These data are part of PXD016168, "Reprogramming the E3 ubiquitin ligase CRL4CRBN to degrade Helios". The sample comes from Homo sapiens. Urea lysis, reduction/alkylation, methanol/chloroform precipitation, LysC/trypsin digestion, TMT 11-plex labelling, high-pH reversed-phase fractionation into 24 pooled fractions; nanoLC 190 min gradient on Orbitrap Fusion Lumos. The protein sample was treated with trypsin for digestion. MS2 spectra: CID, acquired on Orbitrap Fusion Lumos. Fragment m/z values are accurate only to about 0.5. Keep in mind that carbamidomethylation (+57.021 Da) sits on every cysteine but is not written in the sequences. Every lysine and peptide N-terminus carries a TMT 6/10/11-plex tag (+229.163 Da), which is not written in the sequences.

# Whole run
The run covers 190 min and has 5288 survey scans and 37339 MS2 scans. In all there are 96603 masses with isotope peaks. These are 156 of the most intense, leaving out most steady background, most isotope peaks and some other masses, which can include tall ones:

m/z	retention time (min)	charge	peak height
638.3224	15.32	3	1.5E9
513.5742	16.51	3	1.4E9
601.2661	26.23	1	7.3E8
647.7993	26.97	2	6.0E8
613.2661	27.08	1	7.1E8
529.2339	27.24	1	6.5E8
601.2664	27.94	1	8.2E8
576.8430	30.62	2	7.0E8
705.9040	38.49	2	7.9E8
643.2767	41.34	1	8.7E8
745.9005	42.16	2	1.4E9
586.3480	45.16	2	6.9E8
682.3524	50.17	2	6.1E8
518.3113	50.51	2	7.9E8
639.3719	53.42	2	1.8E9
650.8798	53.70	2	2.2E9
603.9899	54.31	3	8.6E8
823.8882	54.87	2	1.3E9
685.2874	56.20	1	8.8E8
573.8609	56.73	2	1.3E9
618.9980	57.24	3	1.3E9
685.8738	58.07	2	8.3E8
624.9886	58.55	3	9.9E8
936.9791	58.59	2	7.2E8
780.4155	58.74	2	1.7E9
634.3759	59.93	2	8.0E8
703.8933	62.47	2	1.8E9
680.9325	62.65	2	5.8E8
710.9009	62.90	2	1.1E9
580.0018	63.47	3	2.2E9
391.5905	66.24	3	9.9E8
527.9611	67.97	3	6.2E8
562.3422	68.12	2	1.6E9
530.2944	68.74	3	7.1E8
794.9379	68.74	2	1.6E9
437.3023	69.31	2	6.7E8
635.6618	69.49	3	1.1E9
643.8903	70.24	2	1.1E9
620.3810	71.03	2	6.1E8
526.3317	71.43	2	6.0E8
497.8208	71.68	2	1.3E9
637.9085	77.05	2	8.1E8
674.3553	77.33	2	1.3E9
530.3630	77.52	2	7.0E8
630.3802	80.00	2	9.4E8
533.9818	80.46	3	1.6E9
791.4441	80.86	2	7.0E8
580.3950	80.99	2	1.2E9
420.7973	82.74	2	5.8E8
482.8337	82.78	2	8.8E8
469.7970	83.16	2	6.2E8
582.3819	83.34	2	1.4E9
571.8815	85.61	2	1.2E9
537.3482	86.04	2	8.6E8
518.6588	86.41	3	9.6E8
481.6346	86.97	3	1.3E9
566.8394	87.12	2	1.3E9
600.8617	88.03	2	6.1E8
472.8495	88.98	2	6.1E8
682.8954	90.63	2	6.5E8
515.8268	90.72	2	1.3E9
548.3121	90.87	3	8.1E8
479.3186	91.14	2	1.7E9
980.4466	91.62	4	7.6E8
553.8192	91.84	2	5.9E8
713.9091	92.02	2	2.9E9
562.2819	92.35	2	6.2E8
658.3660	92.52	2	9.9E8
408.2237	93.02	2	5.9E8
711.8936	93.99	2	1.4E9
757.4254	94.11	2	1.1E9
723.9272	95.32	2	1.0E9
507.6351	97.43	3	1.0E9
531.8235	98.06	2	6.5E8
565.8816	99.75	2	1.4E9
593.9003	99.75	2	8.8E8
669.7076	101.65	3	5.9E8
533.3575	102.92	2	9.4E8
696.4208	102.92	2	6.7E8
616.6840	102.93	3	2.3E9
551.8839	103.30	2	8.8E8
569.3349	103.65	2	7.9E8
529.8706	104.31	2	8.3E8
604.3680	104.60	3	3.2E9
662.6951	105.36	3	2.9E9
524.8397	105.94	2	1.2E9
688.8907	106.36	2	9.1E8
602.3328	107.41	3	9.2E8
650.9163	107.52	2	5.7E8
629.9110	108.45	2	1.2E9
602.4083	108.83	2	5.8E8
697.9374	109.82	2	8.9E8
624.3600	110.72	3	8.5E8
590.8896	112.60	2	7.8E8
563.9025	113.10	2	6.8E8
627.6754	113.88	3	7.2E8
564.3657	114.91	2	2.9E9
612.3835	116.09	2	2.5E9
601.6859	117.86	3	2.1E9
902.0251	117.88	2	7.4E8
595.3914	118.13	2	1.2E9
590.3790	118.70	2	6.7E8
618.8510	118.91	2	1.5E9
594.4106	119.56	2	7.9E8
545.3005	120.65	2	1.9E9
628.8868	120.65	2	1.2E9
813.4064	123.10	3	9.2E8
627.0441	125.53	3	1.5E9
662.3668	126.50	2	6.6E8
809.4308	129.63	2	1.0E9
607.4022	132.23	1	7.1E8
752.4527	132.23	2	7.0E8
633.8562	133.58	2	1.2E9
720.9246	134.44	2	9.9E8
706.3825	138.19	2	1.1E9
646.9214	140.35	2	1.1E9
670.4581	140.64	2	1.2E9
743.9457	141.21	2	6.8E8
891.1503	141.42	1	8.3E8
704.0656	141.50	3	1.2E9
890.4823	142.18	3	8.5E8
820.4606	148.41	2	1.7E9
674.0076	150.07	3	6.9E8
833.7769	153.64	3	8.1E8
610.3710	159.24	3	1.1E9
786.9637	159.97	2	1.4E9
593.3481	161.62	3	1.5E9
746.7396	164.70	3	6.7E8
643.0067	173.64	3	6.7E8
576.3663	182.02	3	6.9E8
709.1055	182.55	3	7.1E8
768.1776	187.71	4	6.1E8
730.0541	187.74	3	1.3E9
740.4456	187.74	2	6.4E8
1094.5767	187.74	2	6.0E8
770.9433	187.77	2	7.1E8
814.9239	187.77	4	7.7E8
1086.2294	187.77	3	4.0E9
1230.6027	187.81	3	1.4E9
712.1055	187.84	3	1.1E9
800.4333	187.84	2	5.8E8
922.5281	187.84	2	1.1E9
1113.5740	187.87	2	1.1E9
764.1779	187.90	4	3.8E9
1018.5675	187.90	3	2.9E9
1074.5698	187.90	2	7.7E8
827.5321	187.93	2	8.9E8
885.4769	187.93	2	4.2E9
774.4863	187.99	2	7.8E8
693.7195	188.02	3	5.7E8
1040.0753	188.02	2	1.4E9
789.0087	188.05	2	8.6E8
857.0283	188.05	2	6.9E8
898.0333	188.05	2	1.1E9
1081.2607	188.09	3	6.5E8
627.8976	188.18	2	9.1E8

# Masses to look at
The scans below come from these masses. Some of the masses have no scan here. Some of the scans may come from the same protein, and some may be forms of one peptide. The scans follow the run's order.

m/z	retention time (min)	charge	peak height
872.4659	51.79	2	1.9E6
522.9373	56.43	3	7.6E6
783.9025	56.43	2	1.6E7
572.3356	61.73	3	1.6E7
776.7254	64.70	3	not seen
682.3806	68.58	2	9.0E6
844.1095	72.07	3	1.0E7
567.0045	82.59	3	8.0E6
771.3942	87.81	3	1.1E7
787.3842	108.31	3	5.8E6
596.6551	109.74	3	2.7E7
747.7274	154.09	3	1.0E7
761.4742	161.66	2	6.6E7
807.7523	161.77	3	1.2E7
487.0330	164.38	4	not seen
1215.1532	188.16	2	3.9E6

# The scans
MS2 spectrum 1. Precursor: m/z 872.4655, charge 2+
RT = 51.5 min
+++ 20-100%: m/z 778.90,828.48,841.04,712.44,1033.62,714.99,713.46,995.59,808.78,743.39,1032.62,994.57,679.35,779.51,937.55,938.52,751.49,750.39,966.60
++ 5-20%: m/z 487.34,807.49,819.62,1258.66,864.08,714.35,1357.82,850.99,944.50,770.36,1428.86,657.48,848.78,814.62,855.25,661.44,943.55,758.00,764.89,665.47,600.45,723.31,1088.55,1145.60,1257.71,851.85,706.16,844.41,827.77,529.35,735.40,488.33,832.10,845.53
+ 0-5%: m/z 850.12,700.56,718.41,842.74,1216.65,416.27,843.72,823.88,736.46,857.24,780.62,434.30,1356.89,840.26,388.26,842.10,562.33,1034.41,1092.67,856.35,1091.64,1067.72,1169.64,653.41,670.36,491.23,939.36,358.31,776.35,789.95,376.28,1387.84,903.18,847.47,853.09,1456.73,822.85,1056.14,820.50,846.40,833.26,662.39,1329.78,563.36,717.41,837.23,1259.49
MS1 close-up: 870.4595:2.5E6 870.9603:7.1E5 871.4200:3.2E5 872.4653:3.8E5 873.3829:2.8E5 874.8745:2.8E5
Explained peaks: b4 = 712.44, y12 = 1032.62, b7 = 994.57, b6 = 937.55, y9 = 750.39, a7 = 966.60, b2 = 487.34, y10 = 807.49, b2 13C = 488.33, b11 = 1356.89, y5 = 388.26, b8 = 1091.64, y8 = 653.41, b1 = 358.31
Best candidate: QEPQPQGPPPAAGAVA, 80%
Protein: Glutathione reductase, mitochondrial (GSR, P00390), if the peptide is right

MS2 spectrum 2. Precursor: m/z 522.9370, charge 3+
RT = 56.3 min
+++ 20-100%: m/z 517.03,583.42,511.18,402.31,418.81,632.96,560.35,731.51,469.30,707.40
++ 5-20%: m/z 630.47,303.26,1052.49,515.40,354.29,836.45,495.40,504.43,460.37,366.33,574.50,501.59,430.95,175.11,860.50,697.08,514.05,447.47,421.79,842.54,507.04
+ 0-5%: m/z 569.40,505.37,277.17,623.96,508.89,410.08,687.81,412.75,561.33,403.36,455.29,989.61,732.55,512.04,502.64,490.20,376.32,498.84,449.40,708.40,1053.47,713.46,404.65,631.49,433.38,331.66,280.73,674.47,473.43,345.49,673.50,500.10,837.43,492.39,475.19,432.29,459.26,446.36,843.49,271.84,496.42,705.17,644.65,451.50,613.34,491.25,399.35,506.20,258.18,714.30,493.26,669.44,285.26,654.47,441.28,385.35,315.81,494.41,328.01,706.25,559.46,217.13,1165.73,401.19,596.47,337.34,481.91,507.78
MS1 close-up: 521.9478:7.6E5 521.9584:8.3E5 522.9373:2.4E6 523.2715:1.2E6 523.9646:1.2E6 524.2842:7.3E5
Explained peaks: precursor-H2O(3+) = 517.03, b8(2+) = 583.42, y3 = 402.31, b5(2+) = 418.81, b9(2+) = 632.96, b3 = 560.35, y6 = 731.51, b6(2+) = 469.30, b4 = 707.40, y5 = 630.47, y2 = 303.26, b7 = 1052.49, y4 = 515.40, b4(2+) = 354.29, b5 = 836.45, y8-H2O(2+) = 495.40, y8(2+) = 504.43, b6-H2O(2+) = 460.37, y6(2+) = 366.33, b8-H2O(2+) = 574.50, y7(2+) = 430.95, y1 = 175.11, y7 = 860.50, b10(2+) = 697.08, y7-H2O(2+) = 421.79, y7-H2O = 842.54, b9-H2O(2+) = 623.96, b3 13C = 561.33, y3 13C = 403.36, y8-H2O = 989.61, y6 13C = 732.55, b4 13C = 708.40, b7 13C = 1053.47, y6-H2O = 713.46, y5 13C = 631.49, b5 13C = 837.43, y7-H2O 13C = 843.49, y6-H2O 13C = 714.30
Best candidate: DSQFETDIVQR, 99%
Protein: A-kinase anchor protein 9 (AKAP9, Q99996)

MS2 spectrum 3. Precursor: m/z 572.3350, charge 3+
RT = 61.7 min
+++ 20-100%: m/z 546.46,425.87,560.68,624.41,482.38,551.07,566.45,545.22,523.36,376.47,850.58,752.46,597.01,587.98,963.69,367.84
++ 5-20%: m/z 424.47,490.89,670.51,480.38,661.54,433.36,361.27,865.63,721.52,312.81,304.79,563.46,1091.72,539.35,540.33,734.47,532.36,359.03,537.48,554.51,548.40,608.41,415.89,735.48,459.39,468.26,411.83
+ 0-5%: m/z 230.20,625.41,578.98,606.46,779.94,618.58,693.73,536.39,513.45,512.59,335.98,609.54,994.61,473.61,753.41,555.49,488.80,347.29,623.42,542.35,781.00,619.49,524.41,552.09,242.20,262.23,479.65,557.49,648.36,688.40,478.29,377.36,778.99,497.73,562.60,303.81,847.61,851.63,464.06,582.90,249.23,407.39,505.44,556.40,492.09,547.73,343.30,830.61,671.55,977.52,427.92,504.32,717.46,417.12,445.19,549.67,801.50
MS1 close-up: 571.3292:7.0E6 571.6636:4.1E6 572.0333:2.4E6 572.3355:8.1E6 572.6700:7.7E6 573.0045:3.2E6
Explained peaks: b7(2+) = 546.46, b5(2+) = 425.87, y3 = 624.41, b6(2+) = 482.38, precursor-H2O(3+) = 566.45, y2 = 523.36, y1 = 376.47, b5 = 850.58, y4 = 752.46, b8(2+) = 597.01, b8-H2O(2+) = 587.98, b6 = 963.69, y5-H2O(2+) = 424.47, b9(2+) = 670.51, b2 = 480.38, b9-H2O(2+) = 661.54, y5(2+) = 433.36, b4(2+) = 361.27, y5 = 865.63, b4 = 721.52, y3(2+) = 312.81, b3(2+) = 304.79, b7 = 1091.72, y4-H2O = 734.47, y7(2+) = 554.51, b3 = 608.41, y3 13C = 625.41, y3-H2O = 606.46, y8(2+) = 618.58, y6 = 994.61, y4 13C = 753.41, y2 13C = 524.41, y1 13C = 377.36, b5 13C = 851.63, b1 = 343.30
Best candidate: IHQLELQTM(+15.99)K, 99%
Protein: A-kinase anchor protein 9 (AKAP9, Q99996)

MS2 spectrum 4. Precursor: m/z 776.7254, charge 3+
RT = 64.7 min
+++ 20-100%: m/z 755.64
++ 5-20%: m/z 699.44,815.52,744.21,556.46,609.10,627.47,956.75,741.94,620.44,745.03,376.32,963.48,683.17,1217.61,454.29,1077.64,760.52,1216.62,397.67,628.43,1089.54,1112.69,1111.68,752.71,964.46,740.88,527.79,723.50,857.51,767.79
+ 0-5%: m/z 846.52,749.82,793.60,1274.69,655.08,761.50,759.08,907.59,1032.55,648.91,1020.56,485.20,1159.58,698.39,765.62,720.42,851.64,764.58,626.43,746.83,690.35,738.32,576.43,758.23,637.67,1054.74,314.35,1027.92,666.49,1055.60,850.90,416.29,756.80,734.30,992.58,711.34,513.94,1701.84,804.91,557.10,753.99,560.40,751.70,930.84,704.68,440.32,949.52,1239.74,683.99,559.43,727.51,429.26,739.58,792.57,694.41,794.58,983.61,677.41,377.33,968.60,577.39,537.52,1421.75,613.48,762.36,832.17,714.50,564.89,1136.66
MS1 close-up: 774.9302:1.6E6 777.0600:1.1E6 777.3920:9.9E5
Explained peaks: y7 = 699.44, b13(2+) = 815.52, b8(2+) = 556.46, y12(2+) = 609.10, b12(2+) = 741.94, b9(2+) = 620.44, y12 = 1217.61, b6(2+) = 454.29, b19(2+) = 1077.64, y11 = 1089.54, b8 = 1111.68, y8 = 846.52, y13 = 1274.69, b6 = 907.59, y10 = 1032.55, b10(2+) = 648.91, b7 = 1054.74, b4 = 666.49, y4 = 416.29, b17(2+) = 992.58, y14(2+) = 711.34, b9 = 1239.74, b11(2+) = 677.41, b3 = 537.52, y14 = 1421.75, y16(2+) = 832.17
Best candidate: GLHEQIFGQGGEM(+15.99)PGEAAVR, 99%
Protein: DNA polymerase subunit gamma-1 (POLG, P54098)

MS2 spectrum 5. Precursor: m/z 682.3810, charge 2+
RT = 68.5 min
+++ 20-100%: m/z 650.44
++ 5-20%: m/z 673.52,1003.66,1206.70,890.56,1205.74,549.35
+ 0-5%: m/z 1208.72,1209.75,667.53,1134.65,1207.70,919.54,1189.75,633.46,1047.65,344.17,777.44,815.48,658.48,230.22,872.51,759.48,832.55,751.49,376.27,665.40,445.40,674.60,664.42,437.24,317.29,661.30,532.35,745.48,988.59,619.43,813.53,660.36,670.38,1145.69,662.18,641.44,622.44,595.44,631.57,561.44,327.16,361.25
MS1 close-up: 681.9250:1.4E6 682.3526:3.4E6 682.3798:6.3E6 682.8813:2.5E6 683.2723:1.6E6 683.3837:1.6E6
Explained peaks: precursor-H2O(2+) = 673.52, b8 = 1003.66, b7 = 890.56, y8 = 919.54, b9 = 1189.75, y9 = 1047.65, y2-NH3 = 344.17, b6 = 777.44, y7-NH3 = 815.48, b7-H2O = 872.51, y2 = 361.25
Best candidate: SQSSASLIWR, 99%
Protein: A-kinase anchor protein 9 (AKAP9, Q99996)

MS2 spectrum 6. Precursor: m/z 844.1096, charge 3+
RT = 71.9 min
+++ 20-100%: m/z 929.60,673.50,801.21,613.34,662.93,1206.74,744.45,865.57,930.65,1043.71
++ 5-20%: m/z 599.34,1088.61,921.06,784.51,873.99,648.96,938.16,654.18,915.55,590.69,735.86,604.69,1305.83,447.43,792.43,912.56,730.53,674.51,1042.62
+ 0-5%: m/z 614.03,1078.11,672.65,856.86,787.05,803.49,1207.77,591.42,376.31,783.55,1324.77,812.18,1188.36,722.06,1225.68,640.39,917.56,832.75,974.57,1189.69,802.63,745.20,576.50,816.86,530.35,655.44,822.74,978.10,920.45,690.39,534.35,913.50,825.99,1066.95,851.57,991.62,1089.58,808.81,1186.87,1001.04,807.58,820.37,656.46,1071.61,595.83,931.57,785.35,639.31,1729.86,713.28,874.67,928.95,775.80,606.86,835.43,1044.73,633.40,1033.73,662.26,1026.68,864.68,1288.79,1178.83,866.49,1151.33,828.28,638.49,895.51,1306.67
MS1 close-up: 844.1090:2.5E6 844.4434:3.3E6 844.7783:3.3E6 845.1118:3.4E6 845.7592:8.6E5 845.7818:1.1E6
Explained peaks: b14(2+) = 929.60, y4 = 673.50, b12(2+) = 801.21, b9(2+) = 613.34, b10(2+) = 662.93, y8 = 1206.74, b11(2+) = 744.45, b13(2+) = 865.57, y7 = 1043.71, b8 = 1088.61, y5-NH3 = 784.51, y9 = 1305.83, y2 = 447.43, y4 13C = 674.51, b16(2+) = 1042.62, b17(2+) = 1078.11, b5 = 803.49, y8 13C = 1207.77, y1 = 376.31, y5-H2O = 783.55, b10 = 1324.77, y10(2+) = 722.06, b9 = 1225.68, b6 = 917.56, b7 = 974.57, y8-NH3 = 1189.69, y3 = 576.50, b3 = 530.35, y4-H2O = 655.44, b8 13C = 1089.58, y5-NH3 13C = 785.35, y7 13C = 1044.73, y9 13C = 1306.67
Best candidate: SNVCINGNHVYLEQPEAK, 99%
Protein: Rab11 family-interacting protein 1 (RAB11FIP1, Q6WKZ4)

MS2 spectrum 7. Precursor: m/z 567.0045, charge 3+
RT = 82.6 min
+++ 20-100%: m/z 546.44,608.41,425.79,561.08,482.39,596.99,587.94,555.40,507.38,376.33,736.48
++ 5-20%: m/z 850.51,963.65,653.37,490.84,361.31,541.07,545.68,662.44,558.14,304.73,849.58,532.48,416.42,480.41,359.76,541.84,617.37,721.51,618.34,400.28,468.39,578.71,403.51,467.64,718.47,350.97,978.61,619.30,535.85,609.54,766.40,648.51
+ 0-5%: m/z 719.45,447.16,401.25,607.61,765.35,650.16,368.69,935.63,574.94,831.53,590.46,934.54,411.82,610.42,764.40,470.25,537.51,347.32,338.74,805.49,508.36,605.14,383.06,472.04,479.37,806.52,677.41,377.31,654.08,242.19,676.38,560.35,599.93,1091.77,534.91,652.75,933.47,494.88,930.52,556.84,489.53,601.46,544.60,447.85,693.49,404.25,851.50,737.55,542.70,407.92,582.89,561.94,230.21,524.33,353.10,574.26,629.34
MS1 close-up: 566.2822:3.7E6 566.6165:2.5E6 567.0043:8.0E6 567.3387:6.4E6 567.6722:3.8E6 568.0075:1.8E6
Against scan 3, the neutral mass is about 15.99 Da lighter. Recurring here: that scan's b2, b4, b4(2+), b5, b6, b6(2+), b8(2+) and y1. Moved by the same mass, divided by the ion's charge: that scan's b9(2+) to 662.44, y2 to 507.38, y4 to 736.48, y5 to 849.58, y6 to 978.61.
Explained peaks: y7(2+) or b7(2+) = 546.44, y3 or b3 = 608.41, precursor-H2O(3+) = 561.08, b6(2+) = 482.39, b8(2+) = 596.99, b8-H2O(2+) = 587.94, y2 = 507.38, y1 = 376.33, y4 = 736.48, b5 = 850.51, b6 = 963.65, b9-H2O(2+) = 653.37, b4(2+) = 361.31, b9(2+) = 662.44, b3(2+) or y3(2+) = 304.73, y5 = 849.58, y5-H2O(2+) = 416.42, b2 = 480.41, b4 = 721.51, y4-H2O = 718.47, y6 = 978.61, y2 13C = 508.36, y1 13C = 377.31, b5 13C = 851.50, y4 13C = 737.55
Best candidate: IHQLELQTMK, 99%
Protein: A-kinase anchor protein 9 (AKAP9, Q99996)

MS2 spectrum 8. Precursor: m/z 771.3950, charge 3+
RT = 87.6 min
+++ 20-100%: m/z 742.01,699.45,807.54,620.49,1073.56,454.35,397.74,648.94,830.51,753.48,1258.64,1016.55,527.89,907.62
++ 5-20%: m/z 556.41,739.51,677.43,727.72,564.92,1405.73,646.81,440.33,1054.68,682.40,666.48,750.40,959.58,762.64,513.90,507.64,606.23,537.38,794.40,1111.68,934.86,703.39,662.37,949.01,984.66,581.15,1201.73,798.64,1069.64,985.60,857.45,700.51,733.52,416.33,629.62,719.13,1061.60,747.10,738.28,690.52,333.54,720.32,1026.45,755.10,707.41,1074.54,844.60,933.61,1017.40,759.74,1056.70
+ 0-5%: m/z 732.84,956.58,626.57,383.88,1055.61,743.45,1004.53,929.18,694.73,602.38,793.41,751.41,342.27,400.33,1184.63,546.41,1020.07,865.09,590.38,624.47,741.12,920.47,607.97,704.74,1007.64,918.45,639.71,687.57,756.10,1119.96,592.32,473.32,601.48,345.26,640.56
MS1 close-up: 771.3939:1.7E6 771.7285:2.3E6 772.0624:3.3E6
Against scan 4, this peptide measures about 15.99 Da lighter. The peaks in common include scan 4's b8, b8(2+), b9(2+), b10(2+), b11(2+), b12(2+), y4 and y7. Shifted by that mass, divided by the ion's charge: that scan's b13(2+) to 807.54, b17(2+) to 984.66, b19(2+) to 1069.64, y8 to 830.51, y10 to 1016.55.
Explained peaks: b12(2+) = 742.01, y7 = 699.45, b13(2+) = 807.54, b9(2+) = 620.49, y11 = 1073.56, b6(2+) = 454.35, b5(2+) = 397.74, b10(2+) = 648.94, y8 = 830.51, y13 = 1258.64, y10 = 1016.55, b7(2+) = 527.89, b6 = 907.62, b8(2+) = 556.41, b11(2+) = 677.43, y14 = 1405.73, b7 = 1054.68, y7-NH3 = 682.40, b4 = 666.48, y9 = 959.58, b3 or y11(2+) = 537.38, b5 = 794.40, b8 = 1111.68, y14(2+) = 703.39, b16(2+) = 949.01, b17(2+) = 984.66, y12 = 1201.73, b19(2+) = 1069.64, y7 13C = 700.51, y4 = 416.33, y11 13C = 1074.54, y10 13C = 1017.40, y6 = 602.38, b2 = 400.33, y12-NH3 = 1184.63, b18(2+) = 1020.07, y12(2+) = 601.48, y3 = 345.26
Best candidate: GLHEQIFGQGGEMPGEAAVR, 99%
Protein: DNA polymerase subunit gamma-1 (POLG, P54098)

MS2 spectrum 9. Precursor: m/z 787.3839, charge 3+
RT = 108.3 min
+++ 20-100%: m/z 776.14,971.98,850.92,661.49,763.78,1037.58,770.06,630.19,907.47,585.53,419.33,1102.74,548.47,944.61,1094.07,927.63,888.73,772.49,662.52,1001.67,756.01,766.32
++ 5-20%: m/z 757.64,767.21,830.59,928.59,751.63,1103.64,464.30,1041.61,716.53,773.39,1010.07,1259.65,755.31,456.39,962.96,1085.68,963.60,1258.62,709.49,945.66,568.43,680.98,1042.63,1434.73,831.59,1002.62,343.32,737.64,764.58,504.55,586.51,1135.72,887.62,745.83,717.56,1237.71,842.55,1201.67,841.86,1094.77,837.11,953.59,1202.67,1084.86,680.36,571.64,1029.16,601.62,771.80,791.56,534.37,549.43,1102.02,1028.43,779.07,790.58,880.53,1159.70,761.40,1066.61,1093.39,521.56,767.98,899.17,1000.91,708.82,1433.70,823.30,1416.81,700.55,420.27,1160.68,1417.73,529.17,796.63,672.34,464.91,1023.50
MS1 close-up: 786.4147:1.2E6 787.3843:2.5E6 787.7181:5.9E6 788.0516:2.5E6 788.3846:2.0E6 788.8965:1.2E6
Explained peaks: y5 = 661.49, y10(2+) = 630.19, b3 = 585.53, y3 = 419.33, b9 = 1102.74, y4 = 548.47, b7 = 944.61, y7 = 927.63, y16(2+) = 888.73, y6-H2O = 772.49, y5 13C = 662.52, b8 = 1001.67, b5 = 830.59, y7 13C = 928.59, b9 13C = 1103.64, y8 = 1041.61, b4 = 716.53, b2 = 456.39, y10 = 1258.62, b7 13C = 945.66, y8 13C = 1042.63, b5 13C = 831.59, b8 13C = 1002.62, b1 = 343.32, y13(2+) = 737.64, b3 13C = 586.51, b6 = 887.62, y9 = 1201.67, y9 13C = 1202.67, y11(2+) = 680.36, y9(2+) = 601.62, y4 13C = 549.43, y6 = 790.58, b10 = 1159.70, y8(2+) = 521.56, b12 = 1433.70, y3 13C = 420.27, b10 13C = 1160.68
Best candidate: LIEMNGGGTGCNHELEMIR, 99%
Protein: A-kinase anchor protein 9 (AKAP9, Q99996)

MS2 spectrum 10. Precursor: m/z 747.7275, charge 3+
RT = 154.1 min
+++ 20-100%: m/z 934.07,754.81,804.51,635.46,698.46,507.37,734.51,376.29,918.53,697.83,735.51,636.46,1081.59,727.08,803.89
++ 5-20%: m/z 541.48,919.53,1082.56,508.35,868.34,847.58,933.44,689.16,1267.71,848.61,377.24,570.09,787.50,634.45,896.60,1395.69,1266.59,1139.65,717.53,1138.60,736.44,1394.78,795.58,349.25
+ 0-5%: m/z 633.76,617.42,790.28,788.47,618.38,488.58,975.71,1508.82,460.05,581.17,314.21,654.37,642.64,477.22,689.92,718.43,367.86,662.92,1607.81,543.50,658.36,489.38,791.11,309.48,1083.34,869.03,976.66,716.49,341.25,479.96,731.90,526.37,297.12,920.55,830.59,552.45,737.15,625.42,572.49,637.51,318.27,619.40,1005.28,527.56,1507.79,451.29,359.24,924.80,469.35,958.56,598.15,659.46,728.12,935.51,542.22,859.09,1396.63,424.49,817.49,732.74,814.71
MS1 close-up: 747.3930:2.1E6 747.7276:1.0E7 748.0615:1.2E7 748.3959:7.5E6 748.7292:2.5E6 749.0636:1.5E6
Explained peaks: b11(2+) = 754.81, y3 = 635.46, y2 = 507.37, y4 = 734.51, y1 = 376.29, b6 = 918.53, b10(2+) = 697.83, y4 13C = 735.51, y3 13C = 636.46, b7 = 1081.59, b12(2+) = 803.89, b7(2+) = 541.48, b6 13C = 919.53, b7 13C = 1082.56, y2 13C = 508.35, b13(2+) = 868.34, y5 = 847.58, b14(2+) = 933.44, b10-H2O(2+) = 689.16, y5 13C = 848.61, y1 13C = 377.24, b8(2+) = 570.09, b5 = 787.50, b9 = 1266.59, y4-NH3 = 717.53, b8 = 1138.60, b10 = 1394.78, y3-H2O = 617.42, b5 13C = 788.47, y6 = 975.71, y4-NH3 13C = 718.43, y4(2+) = 367.86, b3 = 543.50, b4 = 658.36, y6 13C = 976.66, y4-H2O = 716.49, y5-NH3 = 830.59, y7(2+) = 552.45, y3(2+) = 318.27, b11 = 1507.79, b4 13C = 659.46
Best candidate: AELDEMYGQQIVQMK, 99%
Protein: A-kinase anchor protein 9 (AKAP9, Q99996)

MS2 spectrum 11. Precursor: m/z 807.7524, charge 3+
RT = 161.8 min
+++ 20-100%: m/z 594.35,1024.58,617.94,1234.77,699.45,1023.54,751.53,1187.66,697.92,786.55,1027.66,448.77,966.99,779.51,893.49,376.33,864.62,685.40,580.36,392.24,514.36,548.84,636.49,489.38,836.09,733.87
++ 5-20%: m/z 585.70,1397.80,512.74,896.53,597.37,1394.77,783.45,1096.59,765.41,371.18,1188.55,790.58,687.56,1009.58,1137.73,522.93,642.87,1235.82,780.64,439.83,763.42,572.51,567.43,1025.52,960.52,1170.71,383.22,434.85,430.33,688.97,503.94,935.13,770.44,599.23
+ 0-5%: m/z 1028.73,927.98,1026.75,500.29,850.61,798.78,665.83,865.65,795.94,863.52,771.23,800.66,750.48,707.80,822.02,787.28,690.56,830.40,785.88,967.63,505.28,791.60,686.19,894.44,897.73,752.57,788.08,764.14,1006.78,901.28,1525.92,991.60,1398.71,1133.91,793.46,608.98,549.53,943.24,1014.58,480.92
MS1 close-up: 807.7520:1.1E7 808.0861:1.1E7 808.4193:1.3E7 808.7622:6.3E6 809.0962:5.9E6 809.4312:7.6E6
Explained peaks: b8(2+) = 594.35, y6 = 1024.58, y8(2+) = 617.94, y8 = 1234.77, b10(2+) = 699.45, b15(2+) = 1023.54, y4 = 751.53, b8 = 1187.66, y9(2+) = 697.92, b7 = 1027.66, b6(2+) = 448.77, b14(2+) = 966.99, b11(2+) = 779.51, b13(2+) = 893.49, y1 = 376.33, y5 = 864.62, b5(2+) = 392.24, b7(2+) = 514.36, y3 = 636.49, y2 = 489.38, b12(2+) = 836.09, b10 = 1397.80, b6 = 896.53, y9 = 1394.77, b5 = 783.45, b5-H2O = 765.41, b8 13C = 1188.55, b7-H2O = 1009.58, y7 = 1137.73, b9(2+) = 642.87, y8 13C = 1235.82, y10(2+) = 763.42, b3 = 567.43, y6 13C = 1025.52, b2 = 430.33, b7 13C = 1028.73, y13(2+) = 927.98, y5 13C = 865.65, b6 13C = 897.73, y4 13C = 752.57, y10 = 1525.92, b10 13C = 1398.71
Best candidate: SLHSELMCPICLDM(+15.99)LK, 99%
Protein: E3 ubiquitin-protein ligase RING1 (RING1, Q06587) (or a close relative)

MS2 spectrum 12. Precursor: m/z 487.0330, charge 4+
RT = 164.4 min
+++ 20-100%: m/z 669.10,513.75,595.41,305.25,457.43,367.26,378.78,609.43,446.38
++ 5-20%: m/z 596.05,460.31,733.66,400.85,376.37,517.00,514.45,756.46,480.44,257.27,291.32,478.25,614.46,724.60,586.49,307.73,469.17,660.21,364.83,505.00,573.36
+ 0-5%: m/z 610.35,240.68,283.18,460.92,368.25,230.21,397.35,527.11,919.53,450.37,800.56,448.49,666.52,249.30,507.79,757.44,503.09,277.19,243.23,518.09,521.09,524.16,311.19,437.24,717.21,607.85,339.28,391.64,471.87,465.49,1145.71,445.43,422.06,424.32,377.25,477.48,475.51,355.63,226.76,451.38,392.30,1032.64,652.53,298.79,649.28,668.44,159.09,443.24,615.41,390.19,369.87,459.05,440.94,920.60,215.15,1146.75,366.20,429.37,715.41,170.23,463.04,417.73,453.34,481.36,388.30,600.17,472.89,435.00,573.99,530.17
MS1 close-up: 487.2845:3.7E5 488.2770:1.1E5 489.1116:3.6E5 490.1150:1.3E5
Explained peaks: y8(2+) = 669.10, y6(2+) = 513.75, y7(2+) = 595.41, b3(2+) or y5(3+) = 305.25, y5(2+) = 457.43, b1 = 367.26, b4(2+) = 378.78, b3 = 609.43, y8(3+) = 446.38, b5(2+) = 460.31, y9(2+) = 733.66, y4(2+) = 400.85, y1 = 376.37, b6(2+) = 517.00, b4 = 756.46, b2 = 480.44, y2(2+) = 257.27, y3 = 614.46, y9-H2O(2+) = 724.60, y3(2+) = 307.73, b7(2+) = 573.36, b3 13C = 610.35, b1 13C = 368.25, b5 = 919.53, y4 = 800.56, b8(2+) = 666.52, b4 13C = 757.44, b9(2+) = 717.21, a1 = 339.28, b7 = 1145.71, y1 13C = 377.25, y3 13C = 615.41, b5 13C = 920.60, b7 13C = 1146.75, b2 13C = 481.36
Best candidate: HLEFYLLWTHK, 99%
Protein: Periodic tryptophan protein 2 homolog (PWP2, Q15269)

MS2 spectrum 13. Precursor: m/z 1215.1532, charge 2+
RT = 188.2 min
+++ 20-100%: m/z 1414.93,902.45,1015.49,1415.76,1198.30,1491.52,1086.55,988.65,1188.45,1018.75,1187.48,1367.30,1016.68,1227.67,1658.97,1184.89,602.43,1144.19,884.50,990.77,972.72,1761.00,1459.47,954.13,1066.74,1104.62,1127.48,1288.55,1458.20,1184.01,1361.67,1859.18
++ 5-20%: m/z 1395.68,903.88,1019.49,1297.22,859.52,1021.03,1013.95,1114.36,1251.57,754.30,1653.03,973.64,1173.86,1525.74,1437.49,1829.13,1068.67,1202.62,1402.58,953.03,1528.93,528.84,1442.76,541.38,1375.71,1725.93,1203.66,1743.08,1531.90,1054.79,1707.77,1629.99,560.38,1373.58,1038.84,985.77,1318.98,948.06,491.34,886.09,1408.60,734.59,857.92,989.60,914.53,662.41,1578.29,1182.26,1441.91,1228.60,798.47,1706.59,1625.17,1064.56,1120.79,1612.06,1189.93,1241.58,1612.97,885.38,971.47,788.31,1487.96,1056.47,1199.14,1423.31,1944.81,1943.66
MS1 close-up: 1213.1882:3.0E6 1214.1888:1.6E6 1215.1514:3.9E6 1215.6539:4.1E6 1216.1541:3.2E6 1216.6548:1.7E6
Explained peaks: y12 = 1414.93, b6 = 902.45, b7 = 1015.49, y12 13C = 1415.76, y8 = 988.65, b7 13C = 1016.68, b9 = 1227.67, y14 = 1658.97, y5 = 602.43, b6-H2O = 884.50, y10 = 1202.62, y10 13C = 1203.66, y8 13C = 989.60, b11 = 1441.91, b9 13C = 1228.60, b6-H2O 13C = 885.38
Best candidate: LPVMTMIPDVDCLLWAIGR, 65%
Protein: Glutathione reductase, mitochondrial (GSR, P00390), if the peptide is right

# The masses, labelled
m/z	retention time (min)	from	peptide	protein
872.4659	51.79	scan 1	QEPQPQGPPPAAGAVA (uncertain)	GSR, if the peptide is right
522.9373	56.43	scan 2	DSQFETDIVQR	AKAP9
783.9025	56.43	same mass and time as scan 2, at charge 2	DSQFETDIVQR	AKAP9
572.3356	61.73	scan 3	IHQLELQTM(+15.99)K	AKAP9
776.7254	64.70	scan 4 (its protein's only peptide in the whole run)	GLHEQIFGQGGEM(+15.99)PGEAAVR	POLG (rests on one peptide)
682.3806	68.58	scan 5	SQSSASLIWR	AKAP9
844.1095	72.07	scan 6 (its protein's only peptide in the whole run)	SNVCINGNHVYLEQPEAK	RAB11FIP1 (rests on one peptide)
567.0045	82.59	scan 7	IHQLELQTMK	AKAP9
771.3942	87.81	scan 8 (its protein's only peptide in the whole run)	GLHEQIFGQGGEMPGEAAVR	POLG (rests on one peptide)
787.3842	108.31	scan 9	LIEMNGGGTGCNHELEMIR	AKAP9
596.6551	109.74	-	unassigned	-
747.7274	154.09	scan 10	AELDEMYGQQIVQMK	AKAP9
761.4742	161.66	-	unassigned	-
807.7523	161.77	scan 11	SLHSELMCPICLDM(+15.99)LK	RING1 (or a close relative)
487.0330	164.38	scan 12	HLEFYLLWTHK	PWP2
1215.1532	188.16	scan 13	LPVMTMIPDVDCLLWAIGR (uncertain)	GSR, if the peptide is right

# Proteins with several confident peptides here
- Scans 2, 3, 5, 7, 9 and 10: 5 peptides of A-kinase anchor protein 9 (AKAP9, Q99996). These scans cover residues 411-421, 435-449, 1164-1173, 1763-1772 and 3498-3516 of its 3907 residues.